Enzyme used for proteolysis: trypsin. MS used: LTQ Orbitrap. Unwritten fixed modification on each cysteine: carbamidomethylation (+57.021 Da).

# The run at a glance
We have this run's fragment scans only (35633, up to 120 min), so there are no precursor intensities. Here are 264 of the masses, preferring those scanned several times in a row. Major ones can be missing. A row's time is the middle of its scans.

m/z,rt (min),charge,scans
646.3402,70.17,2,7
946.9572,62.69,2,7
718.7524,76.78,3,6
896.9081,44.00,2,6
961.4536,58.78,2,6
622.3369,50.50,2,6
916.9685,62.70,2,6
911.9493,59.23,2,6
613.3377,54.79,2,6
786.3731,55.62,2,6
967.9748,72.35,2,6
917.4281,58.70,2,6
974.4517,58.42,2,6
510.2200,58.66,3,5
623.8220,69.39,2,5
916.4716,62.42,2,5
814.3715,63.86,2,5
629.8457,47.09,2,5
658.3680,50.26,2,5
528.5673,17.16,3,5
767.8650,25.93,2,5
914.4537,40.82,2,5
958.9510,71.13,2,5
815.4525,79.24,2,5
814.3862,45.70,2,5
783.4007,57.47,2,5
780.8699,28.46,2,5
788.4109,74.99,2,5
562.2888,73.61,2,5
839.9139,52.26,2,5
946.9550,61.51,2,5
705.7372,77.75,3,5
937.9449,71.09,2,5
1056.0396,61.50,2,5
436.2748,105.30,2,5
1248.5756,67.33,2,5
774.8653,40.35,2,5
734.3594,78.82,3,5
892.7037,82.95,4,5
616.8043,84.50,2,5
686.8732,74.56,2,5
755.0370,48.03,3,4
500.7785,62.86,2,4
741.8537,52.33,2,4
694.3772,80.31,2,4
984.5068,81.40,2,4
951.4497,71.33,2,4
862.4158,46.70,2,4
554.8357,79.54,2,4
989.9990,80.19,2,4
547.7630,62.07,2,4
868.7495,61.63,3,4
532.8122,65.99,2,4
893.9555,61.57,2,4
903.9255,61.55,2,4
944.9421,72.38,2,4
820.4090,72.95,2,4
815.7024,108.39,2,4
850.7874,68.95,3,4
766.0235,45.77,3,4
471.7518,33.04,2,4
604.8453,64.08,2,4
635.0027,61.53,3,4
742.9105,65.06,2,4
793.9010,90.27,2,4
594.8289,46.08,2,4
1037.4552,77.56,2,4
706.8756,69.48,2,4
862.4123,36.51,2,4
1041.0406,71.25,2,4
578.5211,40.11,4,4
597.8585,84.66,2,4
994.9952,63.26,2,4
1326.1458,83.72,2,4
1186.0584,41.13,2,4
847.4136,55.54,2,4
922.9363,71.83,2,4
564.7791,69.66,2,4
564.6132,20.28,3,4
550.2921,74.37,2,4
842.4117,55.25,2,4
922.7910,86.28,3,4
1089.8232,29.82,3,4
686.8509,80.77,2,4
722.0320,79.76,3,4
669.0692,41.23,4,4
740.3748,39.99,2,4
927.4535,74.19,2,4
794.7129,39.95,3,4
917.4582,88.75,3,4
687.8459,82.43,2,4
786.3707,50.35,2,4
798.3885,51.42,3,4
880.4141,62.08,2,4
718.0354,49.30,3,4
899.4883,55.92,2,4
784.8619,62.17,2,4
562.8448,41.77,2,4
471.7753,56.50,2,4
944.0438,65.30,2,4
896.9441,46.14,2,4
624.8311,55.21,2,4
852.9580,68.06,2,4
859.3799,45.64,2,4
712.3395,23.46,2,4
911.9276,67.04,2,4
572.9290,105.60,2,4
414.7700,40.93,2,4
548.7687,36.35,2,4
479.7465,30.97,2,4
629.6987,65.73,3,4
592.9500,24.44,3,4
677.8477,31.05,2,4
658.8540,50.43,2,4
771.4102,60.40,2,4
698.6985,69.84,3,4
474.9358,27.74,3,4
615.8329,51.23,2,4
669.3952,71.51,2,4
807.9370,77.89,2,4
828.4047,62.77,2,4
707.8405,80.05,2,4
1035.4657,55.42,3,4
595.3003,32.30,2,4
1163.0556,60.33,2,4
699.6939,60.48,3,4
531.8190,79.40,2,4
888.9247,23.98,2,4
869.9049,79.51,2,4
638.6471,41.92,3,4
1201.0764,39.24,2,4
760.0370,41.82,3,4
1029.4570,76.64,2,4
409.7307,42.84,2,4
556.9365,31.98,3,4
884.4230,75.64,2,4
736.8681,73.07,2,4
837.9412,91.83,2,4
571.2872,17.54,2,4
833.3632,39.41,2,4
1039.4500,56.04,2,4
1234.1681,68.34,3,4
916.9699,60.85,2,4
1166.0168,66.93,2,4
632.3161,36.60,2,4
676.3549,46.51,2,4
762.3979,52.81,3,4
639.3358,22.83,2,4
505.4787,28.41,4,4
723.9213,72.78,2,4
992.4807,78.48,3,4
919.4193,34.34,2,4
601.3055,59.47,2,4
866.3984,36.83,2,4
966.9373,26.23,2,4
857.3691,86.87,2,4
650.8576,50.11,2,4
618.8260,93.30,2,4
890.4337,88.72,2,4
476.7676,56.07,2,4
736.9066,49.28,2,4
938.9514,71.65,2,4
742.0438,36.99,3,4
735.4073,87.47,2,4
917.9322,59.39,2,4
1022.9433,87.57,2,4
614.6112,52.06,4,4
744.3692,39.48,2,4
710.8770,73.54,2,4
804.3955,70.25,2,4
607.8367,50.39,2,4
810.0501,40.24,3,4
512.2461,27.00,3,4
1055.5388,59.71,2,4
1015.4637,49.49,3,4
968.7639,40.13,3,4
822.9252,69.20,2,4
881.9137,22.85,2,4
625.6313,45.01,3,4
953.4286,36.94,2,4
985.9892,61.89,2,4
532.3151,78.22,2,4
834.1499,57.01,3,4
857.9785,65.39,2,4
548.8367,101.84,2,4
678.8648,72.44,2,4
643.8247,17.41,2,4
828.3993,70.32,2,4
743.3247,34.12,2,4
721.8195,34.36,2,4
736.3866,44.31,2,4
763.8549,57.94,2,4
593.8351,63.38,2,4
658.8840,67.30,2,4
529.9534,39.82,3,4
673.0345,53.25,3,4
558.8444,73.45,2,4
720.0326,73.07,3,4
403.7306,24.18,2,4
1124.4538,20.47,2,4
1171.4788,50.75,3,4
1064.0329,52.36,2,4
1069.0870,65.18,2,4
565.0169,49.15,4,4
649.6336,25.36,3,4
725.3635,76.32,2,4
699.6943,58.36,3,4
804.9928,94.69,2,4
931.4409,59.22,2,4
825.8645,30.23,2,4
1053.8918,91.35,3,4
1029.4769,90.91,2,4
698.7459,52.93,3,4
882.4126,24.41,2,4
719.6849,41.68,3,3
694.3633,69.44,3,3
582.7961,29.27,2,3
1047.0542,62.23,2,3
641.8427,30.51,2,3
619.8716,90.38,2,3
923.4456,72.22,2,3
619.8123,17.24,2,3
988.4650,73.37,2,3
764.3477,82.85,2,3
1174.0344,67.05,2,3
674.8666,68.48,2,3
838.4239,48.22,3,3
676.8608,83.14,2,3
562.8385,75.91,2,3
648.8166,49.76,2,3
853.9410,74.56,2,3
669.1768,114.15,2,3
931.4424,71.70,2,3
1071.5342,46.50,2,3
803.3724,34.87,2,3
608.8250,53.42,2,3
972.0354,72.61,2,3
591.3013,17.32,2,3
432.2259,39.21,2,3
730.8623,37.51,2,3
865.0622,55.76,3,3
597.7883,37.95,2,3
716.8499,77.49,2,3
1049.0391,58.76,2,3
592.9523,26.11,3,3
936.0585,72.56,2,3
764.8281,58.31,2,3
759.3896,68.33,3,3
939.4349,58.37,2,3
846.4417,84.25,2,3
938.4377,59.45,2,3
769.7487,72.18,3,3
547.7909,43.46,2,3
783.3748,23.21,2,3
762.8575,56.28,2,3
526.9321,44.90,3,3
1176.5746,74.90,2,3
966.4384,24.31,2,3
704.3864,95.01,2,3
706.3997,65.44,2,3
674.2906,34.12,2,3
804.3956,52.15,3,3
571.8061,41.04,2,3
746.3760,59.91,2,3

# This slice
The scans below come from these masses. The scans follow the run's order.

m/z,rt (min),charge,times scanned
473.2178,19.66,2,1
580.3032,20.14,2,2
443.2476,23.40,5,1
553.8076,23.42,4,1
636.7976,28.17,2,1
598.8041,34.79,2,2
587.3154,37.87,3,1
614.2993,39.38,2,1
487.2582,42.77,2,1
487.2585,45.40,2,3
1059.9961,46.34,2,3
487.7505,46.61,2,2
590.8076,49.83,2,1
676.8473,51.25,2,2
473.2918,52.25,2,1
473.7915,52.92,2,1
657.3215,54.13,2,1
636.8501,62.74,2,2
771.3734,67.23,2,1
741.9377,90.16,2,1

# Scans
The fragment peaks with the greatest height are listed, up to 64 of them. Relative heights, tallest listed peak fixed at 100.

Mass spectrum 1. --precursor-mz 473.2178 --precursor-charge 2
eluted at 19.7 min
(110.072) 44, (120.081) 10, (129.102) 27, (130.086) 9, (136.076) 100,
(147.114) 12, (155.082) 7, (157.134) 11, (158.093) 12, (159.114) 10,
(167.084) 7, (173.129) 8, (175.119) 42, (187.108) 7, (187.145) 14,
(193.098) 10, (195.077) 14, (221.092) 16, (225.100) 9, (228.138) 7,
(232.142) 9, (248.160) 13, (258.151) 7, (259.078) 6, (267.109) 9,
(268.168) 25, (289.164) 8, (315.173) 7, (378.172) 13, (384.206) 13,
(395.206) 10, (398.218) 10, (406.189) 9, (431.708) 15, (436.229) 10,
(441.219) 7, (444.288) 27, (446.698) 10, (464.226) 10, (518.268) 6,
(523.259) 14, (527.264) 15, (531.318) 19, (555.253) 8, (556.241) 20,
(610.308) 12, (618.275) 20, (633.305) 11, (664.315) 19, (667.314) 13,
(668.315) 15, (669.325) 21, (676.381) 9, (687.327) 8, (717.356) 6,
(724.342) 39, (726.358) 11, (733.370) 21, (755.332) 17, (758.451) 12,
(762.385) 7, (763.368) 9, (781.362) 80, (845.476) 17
Top hit: YGGGSSFGGR selected as M+1
Est. probability: 99%
Fragment matches:
immonium Y 136.076
y9 781.362
y1 175.119
y8 724.342
b2 221.092
y7 iso1 668.315
y5 523.259
y7 667.314
y1-NH3 158.093
a2 193.098
y4 436.229
immonium F 120.081
y2 232.142
y3 289.164

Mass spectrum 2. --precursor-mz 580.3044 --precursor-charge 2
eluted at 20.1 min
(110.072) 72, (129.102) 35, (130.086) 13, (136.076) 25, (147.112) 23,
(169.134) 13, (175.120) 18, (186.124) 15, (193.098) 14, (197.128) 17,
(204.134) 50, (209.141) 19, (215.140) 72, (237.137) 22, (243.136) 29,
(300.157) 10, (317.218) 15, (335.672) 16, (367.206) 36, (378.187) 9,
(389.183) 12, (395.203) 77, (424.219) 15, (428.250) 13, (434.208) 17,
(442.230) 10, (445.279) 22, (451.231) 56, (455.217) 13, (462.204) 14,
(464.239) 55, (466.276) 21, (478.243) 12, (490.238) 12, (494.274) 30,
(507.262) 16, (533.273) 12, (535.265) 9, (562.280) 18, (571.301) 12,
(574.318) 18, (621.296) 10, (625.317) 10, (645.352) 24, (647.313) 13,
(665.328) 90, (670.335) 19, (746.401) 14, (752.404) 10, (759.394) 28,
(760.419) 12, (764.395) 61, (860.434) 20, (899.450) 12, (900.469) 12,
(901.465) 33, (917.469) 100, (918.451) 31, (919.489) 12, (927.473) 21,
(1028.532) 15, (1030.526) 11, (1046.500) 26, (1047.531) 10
Top hit: LEGTNAEQGLK
Est. probability: 98%
Fragment matches:
y9 917.469
a2 215.140
y1-H2O 129.102
b2 243.136
y7 759.394
y10 1046.500
y6 645.352
y1 147.112
y4 445.279
y8 860.434
y5 574.318
y3 317.218
y1-NH3 130.086
y4-NH3 428.250
y9-H2O 899.450
p-H2O++ 571.301
b3 300.157

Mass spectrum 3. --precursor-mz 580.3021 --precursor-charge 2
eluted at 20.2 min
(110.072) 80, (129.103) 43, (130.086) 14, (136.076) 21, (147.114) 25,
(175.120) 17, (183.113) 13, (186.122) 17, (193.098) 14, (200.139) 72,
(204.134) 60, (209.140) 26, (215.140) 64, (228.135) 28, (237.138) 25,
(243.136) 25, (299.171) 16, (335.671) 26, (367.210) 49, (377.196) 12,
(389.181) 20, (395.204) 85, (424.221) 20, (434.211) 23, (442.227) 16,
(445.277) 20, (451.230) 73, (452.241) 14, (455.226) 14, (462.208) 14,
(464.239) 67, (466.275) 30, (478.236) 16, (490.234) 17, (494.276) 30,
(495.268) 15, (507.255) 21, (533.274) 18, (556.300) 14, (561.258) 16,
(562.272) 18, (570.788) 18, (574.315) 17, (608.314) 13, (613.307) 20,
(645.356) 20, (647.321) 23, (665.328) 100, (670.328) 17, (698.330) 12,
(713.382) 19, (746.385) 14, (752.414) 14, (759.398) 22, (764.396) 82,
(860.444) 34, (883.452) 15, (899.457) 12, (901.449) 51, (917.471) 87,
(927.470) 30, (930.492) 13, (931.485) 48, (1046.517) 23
Same precursor as scan 2 and at about the same time. Shared peaks include that scan's y1, y4, y5, y6, y7, y8, y9 and y10.
Top hit: LEGTNAEQGLK
Est. probability: 98%
Fragment matches:
y9 917.471
a2 215.140
y1-H2O 129.103
y8 860.444
y1 147.114
b2 243.136
y10 1046.517
y7 759.398
y6 645.356
y4 445.277
y5 574.315
y5-H2O 556.300
y1-NH3 130.086
y9-H2O 899.457

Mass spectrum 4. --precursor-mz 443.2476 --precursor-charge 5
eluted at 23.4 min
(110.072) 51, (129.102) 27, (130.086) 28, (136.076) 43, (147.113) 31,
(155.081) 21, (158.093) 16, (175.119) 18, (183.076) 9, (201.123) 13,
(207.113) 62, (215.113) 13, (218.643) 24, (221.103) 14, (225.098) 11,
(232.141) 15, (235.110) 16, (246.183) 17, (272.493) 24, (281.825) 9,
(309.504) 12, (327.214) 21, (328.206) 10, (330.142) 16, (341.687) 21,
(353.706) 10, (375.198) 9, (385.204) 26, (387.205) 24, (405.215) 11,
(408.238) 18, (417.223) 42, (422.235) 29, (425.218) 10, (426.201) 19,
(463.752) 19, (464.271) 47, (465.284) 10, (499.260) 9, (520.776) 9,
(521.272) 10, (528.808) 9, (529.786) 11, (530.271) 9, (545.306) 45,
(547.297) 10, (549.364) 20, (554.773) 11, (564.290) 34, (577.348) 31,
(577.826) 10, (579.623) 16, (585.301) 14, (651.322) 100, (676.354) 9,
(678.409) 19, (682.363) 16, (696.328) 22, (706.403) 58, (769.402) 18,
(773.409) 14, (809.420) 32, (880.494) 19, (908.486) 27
Top hit: RLGHIEHTNPTDRPELVVK selected as M+1
Est. probability: 98%
Fragment matches:
b6 706.403
immonium H 110.072
b4 464.271
y14-NH3++ 809.420
y1 147.113
b7++ 422.235
y1-NH3 130.086
y1-H2O 129.102
b3 327.214
a6 678.409
b8-H2O++ 463.752
y2 246.183
b15+++ 585.301
b9++ 529.786
b9-NH3++ 521.272
b6++ 353.706
y9++ 528.808
b9-H2O++ 520.776
b7+++ 281.825

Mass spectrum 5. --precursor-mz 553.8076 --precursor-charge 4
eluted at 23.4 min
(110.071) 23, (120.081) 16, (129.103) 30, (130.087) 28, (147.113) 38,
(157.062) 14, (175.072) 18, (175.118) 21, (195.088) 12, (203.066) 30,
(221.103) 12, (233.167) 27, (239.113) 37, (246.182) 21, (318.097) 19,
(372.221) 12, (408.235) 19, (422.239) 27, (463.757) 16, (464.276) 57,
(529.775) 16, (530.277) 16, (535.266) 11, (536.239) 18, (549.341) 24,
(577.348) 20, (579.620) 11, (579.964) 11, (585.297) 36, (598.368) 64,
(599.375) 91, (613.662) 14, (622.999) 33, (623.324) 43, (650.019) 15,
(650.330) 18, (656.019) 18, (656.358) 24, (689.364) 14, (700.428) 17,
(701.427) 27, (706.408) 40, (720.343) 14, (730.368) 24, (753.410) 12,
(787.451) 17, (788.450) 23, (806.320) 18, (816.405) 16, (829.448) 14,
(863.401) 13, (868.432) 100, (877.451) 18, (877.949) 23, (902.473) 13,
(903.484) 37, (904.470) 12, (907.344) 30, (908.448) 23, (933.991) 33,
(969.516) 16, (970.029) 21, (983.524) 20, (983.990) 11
Top hit: RLGHIEHTNPTDRPELVVK selected as M+1
Est. probability: 99%
Fragment matches:
b15-H2O++ 868.432
b4 464.276
b6 706.408
y1 147.113
b15+++ 585.297
b16++ 933.991
b16+++ 622.999
y1-H2O 129.103
y1-NH3 130.087
b7++ 422.239
b17+++ iso1 656.358
immonium H 110.071
b15++ iso1 877.949
y2 246.182
b17++ 983.524
b5 577.348
b17+++ 656.019
b15++ 877.451
b9++ iso1 530.277
b8-H2O++ 463.757
b9++ 529.775
b6-NH3 689.364
y13++ 753.410

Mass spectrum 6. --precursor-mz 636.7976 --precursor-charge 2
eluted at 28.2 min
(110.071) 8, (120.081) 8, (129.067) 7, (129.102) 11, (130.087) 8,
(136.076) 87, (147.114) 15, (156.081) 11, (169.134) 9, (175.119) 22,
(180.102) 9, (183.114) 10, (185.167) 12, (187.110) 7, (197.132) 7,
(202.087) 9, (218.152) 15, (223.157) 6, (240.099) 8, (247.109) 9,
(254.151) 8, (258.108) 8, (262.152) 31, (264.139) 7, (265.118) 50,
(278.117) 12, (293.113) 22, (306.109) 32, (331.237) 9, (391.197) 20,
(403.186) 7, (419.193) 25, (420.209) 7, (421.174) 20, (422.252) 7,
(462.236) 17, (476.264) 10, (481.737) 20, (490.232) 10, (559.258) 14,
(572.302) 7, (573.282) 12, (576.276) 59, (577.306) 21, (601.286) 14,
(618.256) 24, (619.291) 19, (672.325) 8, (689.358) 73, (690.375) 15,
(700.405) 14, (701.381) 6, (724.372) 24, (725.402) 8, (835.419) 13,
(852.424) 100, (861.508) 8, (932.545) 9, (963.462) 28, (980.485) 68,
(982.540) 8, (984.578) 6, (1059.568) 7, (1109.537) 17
Top hit: YEQYLNAESR
Est. probability: 99%
Fragment matches:
y7 852.424
immonium Y 136.076
y6 689.358
y8 980.485
y5 576.276
a2 265.118
y2 262.152
y8-NH3 963.462
b2 293.113
y1 175.119
b3 421.174
y3 391.197
y8-H2O++ 481.737
y9 1109.537
y4 462.236
y5-NH3 559.258
y6-NH3 672.325
internal-EQ 258.108
internal-EQ-H2O 240.099

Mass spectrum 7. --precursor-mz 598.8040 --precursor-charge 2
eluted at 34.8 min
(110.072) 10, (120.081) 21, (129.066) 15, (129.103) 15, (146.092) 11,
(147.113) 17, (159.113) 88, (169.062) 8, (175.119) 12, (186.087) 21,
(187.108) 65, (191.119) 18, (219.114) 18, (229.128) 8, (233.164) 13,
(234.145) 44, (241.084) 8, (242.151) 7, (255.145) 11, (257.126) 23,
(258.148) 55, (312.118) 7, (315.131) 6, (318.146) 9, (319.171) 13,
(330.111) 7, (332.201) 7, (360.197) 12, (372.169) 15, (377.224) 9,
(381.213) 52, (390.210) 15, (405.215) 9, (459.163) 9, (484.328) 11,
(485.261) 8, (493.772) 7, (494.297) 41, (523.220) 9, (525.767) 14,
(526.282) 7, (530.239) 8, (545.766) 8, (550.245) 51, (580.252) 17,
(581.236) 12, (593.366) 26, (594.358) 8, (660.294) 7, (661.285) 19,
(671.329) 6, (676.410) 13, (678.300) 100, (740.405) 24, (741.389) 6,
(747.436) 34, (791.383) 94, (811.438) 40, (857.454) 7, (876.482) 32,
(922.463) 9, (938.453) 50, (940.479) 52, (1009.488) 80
Top hit: AGQEAM(+15.99)VLFSK
Est. probability: 99%
Fragment matches:
y8 940.479
y3 381.213
y2 234.145
y4 494.297
y7 811.438
y7-CH4SO 747.436
y8-CH4SO 876.482
y5 593.366
y6 740.405
b3 257.126
immonium F 120.081
y1 147.113
y1-H2O 129.103
b2 129.066
y9-H2O++ 525.767
internal-M(+15.99)VL 360.197
y8-H2O 922.463
internal-AM(+15.99)V 318.146
a3 229.128
internal-GQE 315.131

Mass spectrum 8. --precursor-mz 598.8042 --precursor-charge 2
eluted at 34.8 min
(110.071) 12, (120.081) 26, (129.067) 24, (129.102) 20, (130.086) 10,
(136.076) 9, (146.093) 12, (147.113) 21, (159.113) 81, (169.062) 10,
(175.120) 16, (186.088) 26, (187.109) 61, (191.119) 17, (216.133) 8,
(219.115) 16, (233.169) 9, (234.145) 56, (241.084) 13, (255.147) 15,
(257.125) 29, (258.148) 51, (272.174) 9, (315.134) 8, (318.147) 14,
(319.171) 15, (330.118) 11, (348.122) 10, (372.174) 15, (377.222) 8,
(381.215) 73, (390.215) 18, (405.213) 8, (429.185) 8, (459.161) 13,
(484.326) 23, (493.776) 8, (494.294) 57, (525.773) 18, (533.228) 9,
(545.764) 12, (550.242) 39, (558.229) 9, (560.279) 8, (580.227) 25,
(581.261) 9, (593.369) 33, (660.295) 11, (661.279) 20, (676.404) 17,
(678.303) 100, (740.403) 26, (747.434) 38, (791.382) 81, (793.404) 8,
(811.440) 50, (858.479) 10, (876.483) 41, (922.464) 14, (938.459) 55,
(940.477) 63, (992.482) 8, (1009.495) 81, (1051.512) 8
Same precursor as scan 7 and at about the same time. Recurring here: scan 7's y1, y2, y3, y4, y5, y6, y7 and y8.
Top hit: AGQEAM(+15.99)VLFSK
Est. probability: 99%
Fragment matches:
y3 381.215
y8 940.477
y4 494.294
y2 234.145
y7 811.440
y8-CH4SO 876.483
y5 593.369
b3 257.125
y6 740.403
immonium F 120.081
b2 129.067
y1 147.113
y1-H2O 129.102
y9-H2O++ 525.773
y6-CH4SO 676.404
internal-AM(+15.99)V 318.147
y8-H2O 922.464
y1-NH3 130.086
internal-EAM(+15.99) 348.122
y9-NH3 1051.512
y2-H2O 216.133

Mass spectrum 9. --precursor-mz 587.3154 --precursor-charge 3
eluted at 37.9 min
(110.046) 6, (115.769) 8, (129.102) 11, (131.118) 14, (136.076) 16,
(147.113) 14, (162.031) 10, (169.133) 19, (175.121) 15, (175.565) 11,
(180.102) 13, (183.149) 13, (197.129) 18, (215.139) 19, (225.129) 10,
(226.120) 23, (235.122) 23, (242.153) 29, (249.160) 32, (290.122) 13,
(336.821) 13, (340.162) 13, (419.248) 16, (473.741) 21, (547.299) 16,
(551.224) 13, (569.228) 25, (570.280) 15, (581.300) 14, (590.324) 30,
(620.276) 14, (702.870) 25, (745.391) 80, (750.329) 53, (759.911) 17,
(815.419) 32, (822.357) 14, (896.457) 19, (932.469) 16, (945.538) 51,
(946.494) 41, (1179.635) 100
Top hit: IQNPQPHSLPTGAPFR
Est. probability: 99%
Fragment matches:
y11 1179.635
y7 745.391
y9 945.538
b7 815.419
y11++ 590.324
b2 242.153
y13++ 702.870
internal-GAP 226.120
y14++ 759.911
y5 547.299
y3 419.248
y1 175.121
b5 581.300
internal-QNP 340.162
b2-NH3 225.129

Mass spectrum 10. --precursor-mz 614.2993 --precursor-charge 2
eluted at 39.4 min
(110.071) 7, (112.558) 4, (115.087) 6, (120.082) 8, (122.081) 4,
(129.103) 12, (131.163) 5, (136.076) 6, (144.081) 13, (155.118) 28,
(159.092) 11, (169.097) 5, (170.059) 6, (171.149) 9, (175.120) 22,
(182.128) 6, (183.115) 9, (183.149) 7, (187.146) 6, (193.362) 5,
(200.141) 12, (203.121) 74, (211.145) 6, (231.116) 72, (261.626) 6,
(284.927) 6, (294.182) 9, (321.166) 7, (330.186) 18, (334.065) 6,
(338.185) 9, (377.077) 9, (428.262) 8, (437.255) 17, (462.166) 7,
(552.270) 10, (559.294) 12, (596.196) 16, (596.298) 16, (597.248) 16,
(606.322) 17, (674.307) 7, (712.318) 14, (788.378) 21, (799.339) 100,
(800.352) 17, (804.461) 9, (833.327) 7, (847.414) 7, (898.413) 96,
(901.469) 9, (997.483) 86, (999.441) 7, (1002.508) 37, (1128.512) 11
Top hit: VMVVSCDVYR
Est. probability: 99%
Fragment matches:
y6 799.339
y7 898.413
y8 997.483
a2 203.121
b2 231.116
y1 175.120
b3 330.186
y3 437.255
y5 712.318
y9 1128.512
y4 552.270
y2 338.185
internal-VSCD 462.166
immonium Y 136.076

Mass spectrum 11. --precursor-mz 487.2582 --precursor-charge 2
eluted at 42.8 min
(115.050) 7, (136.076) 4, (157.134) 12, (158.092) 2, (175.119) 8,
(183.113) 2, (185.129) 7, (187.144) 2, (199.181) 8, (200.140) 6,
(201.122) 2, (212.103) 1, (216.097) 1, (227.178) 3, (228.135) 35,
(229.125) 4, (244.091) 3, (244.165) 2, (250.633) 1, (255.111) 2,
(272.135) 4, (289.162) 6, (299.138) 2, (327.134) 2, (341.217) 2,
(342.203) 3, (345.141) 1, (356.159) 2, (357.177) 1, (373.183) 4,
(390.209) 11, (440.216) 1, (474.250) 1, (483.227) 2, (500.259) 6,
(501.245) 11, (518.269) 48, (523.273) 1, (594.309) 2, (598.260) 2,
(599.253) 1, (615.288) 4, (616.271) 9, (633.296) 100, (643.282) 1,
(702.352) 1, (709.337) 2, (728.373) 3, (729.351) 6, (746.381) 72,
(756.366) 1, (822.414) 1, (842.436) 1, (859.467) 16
Top hit: NILDQQSR
Est. probability: 99%
Fragment matches:
y5 633.296
y6 746.381
y4 518.269
b2 228.135
y7 859.467
y3 390.209
y4-NH3 501.245
y5-NH3 616.271
internal-IL-CO 199.181
y1 175.119
y6-NH3 729.351
a2 200.140
y4-H2O 500.259
y5-H2O 615.288
y3-NH3 373.183
internal-ILD 342.203
internal-DQ 244.091
y6-H2O 728.373
internal-IL 227.178
b3 341.217
y1-NH3 158.092
internal-LDQ 357.177
y4-H2O++ 250.633
internal-QS 216.097
y7-NH3 842.436

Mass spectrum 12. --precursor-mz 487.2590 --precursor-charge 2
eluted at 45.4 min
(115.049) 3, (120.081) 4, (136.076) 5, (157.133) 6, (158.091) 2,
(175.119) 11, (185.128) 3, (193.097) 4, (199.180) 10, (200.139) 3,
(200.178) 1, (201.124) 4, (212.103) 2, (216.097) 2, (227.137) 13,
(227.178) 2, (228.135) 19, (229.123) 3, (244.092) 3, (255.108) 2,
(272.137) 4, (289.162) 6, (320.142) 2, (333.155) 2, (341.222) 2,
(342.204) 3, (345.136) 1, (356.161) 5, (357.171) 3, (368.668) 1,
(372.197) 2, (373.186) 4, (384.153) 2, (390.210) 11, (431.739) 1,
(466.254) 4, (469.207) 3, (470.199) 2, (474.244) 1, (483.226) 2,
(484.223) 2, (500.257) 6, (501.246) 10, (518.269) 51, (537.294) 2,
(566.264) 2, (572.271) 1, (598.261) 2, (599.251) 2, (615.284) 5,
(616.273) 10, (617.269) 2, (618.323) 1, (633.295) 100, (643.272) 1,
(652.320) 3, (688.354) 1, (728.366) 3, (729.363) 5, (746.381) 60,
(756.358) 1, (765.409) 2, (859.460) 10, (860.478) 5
Same precursor as scan 11, but 3 min later. Shared peaks include that scan's b2, b3, y1, y3, y4, y5, y6 and y7.
Top hit: NILDQQSR
Est. probability: 99%
Fragment matches:
y5 633.295
y6 746.381
y4 518.269
b2 228.135
y3 390.210
y1 175.119
y4-NH3 501.246
internal-IL-CO 199.180
y7 859.460
y5-NH3 616.273
y4-H2O 500.257
y5-H2O 615.284
y3-NH3 373.186
a2 200.139
internal-ILD 342.204
internal-DQ 244.092
y6-H2O 728.366
internal-IL 227.178
y1-NH3 158.091
y3-H2O 372.197
b3 341.222
internal-QS 216.097

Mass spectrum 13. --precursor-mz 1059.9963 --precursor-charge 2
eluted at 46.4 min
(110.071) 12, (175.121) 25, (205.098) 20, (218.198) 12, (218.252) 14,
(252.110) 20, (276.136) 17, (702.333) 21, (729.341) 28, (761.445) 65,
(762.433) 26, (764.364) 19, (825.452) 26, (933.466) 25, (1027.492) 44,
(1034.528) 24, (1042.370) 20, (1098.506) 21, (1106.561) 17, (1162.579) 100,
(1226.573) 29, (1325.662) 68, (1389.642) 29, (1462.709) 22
Top hit: GFATTNHYGATGDGLVM(+15.99)AYR selected as M+1
Est. probability: 85%
Alternative assignments: another sequence or form (prob. 15%)
Fragment matches:
p-CH4SO++ 1027.492
y13 1389.642
y12 1226.573
b7 729.341
y1 175.121
y10-CH4SO 1034.528
y14-CH4SO 1462.709
y10 1098.506
b2 205.098
b3 276.136
immonium H 110.071

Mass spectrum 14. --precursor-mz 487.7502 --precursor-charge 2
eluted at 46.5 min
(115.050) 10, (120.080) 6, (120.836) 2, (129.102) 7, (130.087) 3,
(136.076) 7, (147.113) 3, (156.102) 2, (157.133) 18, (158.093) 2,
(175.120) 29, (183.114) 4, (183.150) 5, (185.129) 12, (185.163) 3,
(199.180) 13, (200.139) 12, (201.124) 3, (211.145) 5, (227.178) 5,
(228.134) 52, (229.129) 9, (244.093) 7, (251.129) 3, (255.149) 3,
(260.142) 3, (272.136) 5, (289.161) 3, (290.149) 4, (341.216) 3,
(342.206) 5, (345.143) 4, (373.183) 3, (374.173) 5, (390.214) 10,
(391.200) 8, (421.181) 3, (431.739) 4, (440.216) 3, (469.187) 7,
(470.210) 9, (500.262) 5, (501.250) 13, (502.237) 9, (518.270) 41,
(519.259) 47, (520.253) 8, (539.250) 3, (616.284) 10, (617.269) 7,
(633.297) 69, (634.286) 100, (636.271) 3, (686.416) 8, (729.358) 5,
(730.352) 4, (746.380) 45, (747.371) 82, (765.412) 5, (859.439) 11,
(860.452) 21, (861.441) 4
Top hit: NILDQ(+0.98)QSR
Est. probability: 40%
Alternative assignments: NILDQQ(+0.98)SR (prob. 30%); another sequence or form (prob. 30%)
These differ only in where the modification sits.
Fragment matches (first sequence):
y5 634.286
y6 747.371
b2 228.134
y4 519.259
y1 175.120
y7 860.452
internal-IL-CO 199.180
y4-H2O 501.250
a2 200.139
y3 390.214
y5-H2O 616.284
y4-NH3 502.237
y5-NH3 617.269
y6-H2O 729.358
internal-IL 227.178
internal-ILD 342.206
internal-Q(+0.98)QS 345.143
y6-NH3 730.352
y3-NH3 373.183
b3 341.216
y4-H2O++ 251.129
y1-NH3 158.093

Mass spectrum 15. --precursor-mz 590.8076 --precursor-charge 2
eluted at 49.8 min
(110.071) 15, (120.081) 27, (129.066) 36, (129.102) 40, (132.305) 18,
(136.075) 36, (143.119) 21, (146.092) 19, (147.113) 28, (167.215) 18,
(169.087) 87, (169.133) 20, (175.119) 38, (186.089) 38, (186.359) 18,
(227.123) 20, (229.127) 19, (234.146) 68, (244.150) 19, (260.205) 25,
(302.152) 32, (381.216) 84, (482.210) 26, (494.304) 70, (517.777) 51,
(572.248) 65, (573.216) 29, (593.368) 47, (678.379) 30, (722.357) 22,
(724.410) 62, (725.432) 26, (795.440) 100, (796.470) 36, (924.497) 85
Compared with scan 7, the neutral mass is about 15.99 Da lighter. Shared peaks include that scan's b2, y1, y2, y3, y4 and y5. Shifted by that mass: that scan's y6 to 724.410, y7 to 795.440, y8 to 924.497.
Top hit: AGQEAMVLFSK
Est. probability: 99%
Fragment matches:
y7 795.440
y8 924.497
y3 381.216
y4 494.304
y2 234.146
y6 724.410
y9-H2O++ 517.777
y5 593.368
y1-H2O 129.102
internal-GQ 186.089
b2 129.066
y1 147.113
immonium F 120.081
a3 229.127

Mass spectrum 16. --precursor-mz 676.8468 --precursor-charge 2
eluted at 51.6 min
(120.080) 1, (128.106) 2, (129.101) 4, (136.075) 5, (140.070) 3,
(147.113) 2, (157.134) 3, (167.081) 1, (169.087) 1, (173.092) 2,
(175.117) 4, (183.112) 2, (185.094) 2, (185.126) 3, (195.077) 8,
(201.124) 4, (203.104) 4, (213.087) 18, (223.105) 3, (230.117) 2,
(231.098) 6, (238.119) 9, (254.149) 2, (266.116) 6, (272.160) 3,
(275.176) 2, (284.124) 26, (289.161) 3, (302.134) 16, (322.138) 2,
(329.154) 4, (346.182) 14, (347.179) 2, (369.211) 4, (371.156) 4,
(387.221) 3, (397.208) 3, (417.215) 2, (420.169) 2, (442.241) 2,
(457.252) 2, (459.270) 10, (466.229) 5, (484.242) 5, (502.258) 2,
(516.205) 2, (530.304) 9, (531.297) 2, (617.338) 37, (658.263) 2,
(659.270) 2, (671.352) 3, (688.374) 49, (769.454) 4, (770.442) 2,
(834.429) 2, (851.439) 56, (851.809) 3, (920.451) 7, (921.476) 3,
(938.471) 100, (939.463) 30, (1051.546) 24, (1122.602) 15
Top hit: ETALSYASAIGGGR
Est. probability: 99%
Fragment matches:
y10 938.471
y9 851.439
y8 688.374
y7 617.338
b3-H2O 284.124
y11 1051.546
b2-H2O 213.087
b3 302.134
y12 1122.602
y4 346.182
y5 459.270
y6 530.304
y10-H2O 920.451
b2 231.098
immonium Y 136.075
b5-H2O 484.242
y4-NH3 329.154
y1 175.117
internal-LS 201.124
a2 203.104
y3 289.161
internal-ALS 272.160
b4-H2O 397.208
y8-NH3 671.352
internal-ALS-H2O 254.149
internal-LS-H2O 183.112
internal-SYA 322.138
internal-TA 173.092
y5-NH3 442.241
b5 502.258
y9-H2O++ 417.215

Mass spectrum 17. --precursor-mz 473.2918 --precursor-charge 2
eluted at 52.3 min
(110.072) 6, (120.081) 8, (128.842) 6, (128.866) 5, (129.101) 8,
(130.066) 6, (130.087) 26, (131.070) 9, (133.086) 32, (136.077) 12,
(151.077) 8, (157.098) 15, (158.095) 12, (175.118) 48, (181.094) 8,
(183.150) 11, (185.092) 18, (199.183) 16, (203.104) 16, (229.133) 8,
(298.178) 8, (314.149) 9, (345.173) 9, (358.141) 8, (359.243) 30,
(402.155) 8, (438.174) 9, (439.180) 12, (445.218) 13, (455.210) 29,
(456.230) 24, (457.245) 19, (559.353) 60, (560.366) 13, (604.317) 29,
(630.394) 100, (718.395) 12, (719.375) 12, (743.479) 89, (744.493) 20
Top hit: TTLASLIAR
Est. probability: 99%
Fragment matches:
y6 630.394
y7 743.479
y5 559.353
y1 175.118
y3 359.243
b2-H2O 185.092
b2 203.104
y1-NH3 158.095
b3-H2O 298.178
y2-NH3 229.133

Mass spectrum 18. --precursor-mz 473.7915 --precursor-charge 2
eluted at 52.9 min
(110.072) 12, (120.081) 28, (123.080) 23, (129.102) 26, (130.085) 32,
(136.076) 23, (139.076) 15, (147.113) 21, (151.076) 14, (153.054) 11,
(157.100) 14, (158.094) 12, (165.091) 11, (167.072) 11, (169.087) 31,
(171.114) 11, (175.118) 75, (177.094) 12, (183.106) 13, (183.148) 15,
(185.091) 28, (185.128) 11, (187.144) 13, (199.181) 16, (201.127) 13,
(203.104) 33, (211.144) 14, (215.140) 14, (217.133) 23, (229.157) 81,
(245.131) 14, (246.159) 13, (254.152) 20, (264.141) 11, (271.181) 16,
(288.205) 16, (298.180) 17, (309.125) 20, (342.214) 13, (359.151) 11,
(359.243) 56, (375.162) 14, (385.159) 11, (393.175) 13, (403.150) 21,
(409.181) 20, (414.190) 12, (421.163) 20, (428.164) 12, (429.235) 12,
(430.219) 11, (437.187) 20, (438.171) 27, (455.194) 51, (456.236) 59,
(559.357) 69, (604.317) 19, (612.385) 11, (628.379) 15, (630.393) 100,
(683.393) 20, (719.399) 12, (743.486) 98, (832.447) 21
Top hit: TTLASLIAR selected as M+1
Est. probability: 99%
Fragment matches:
y6 630.393
y7 743.486
y1 175.118
y5 559.357
y3 359.243
b2 203.104
b2-H2O 185.091
b3-H2O 298.180
y5-H2O++ 271.181
y2 246.159
y3-NH3 342.214
y1-NH3 158.094
y6-H2O 612.385

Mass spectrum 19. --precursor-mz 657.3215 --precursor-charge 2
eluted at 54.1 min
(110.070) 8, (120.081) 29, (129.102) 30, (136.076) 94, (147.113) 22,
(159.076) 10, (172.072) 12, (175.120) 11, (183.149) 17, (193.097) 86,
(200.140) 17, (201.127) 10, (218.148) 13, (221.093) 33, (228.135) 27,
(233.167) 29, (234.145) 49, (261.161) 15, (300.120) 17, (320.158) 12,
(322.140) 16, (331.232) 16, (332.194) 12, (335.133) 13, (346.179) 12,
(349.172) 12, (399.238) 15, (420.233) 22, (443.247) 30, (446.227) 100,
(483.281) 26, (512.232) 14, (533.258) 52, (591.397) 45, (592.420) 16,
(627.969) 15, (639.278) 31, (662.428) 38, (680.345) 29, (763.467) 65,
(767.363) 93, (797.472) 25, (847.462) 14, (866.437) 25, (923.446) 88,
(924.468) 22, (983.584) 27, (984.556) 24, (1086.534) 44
Top hit: GGIYGVSFSPDSK
Est. probability: 99%
Fragment matches:
y4 446.227
immonium Y 136.076
y7 767.363
y9 923.446
internal-YG-CO 193.097
y5 533.258
y2 234.145
internal-YG 221.093
y1-H2O 129.102
immonium F 120.081
b3 228.135
y8 866.437
y1 147.113
internal-SPD 300.120
a3 200.140
internal-SFS 322.140
y3 349.172

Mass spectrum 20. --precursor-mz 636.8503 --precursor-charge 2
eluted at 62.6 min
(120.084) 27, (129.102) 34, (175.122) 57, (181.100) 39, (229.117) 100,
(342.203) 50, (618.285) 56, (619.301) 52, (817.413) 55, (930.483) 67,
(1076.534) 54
Top hit: VEILVLDEADR selected as M+1
Est. probability: 90%
Fragment matches:
b2 229.117
y8 930.483
y1 175.122
y7 817.413
b3 342.203

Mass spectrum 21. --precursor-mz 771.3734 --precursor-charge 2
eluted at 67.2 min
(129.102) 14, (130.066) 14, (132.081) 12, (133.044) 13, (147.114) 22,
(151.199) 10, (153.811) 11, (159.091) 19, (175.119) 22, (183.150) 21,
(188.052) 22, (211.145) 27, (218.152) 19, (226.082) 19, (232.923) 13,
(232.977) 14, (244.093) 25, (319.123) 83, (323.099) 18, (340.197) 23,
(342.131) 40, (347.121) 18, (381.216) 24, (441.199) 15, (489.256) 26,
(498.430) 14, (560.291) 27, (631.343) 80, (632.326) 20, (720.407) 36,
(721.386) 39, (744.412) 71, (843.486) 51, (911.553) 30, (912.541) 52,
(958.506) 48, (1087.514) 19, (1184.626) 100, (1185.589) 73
Top hit: ENNPEDVIAAWQR
Est. probability: 99%
Fragment matches:
y10 1184.626
y5 631.343
y6 744.412
y7 843.486
y8 958.506
internal-PED 342.131
y4 560.291
y3 489.256
b2 244.093
y1 175.119
immonium W 159.091
b2-H2O 226.082
internal-PEDV 441.199

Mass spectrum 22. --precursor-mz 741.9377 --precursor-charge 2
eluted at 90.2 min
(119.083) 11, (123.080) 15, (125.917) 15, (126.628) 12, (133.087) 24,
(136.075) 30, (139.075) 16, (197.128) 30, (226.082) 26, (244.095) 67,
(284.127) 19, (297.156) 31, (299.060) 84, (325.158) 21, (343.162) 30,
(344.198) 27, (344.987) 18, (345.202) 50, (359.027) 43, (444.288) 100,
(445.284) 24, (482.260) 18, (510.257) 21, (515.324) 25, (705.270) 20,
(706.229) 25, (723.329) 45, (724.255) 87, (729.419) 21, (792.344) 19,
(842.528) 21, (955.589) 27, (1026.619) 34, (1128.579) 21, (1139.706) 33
Top hit: unassigned

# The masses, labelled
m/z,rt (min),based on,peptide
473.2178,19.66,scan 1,YGGGSSFGGR selected as M+1
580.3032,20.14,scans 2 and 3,LEGTNAEQGLK
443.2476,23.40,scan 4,RLGHIEHTNPTDRPELVVK selected as M+1
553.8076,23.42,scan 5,RLGHIEHTNPTDRPELVVK selected as M+1
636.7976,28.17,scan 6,YEQYLNAESR
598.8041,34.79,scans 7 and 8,AGQEAM(+15.99)VLFSK
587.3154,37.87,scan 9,IQNPQPHSLPTGAPFR
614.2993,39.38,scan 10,VMVVSCDVYR
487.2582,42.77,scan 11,NILDQQSR
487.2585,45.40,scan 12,NILDQQSR
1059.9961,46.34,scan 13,GFATTNHYGATGDGLVM(+15.99)AYR selected as M+1
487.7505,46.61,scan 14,NILDQ(+0.98)QSR (only a guess)
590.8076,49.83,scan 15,AGQEAMVLFSK
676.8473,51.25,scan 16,ETALSYASAIGGGR
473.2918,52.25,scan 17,TTLASLIAR
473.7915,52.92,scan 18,TTLASLIAR selected as M+1
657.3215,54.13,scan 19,GGIYGVSFSPDSK
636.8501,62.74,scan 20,VEILVLDEADR selected as M+1
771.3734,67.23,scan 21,ENNPEDVIAAWQR
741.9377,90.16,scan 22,unknown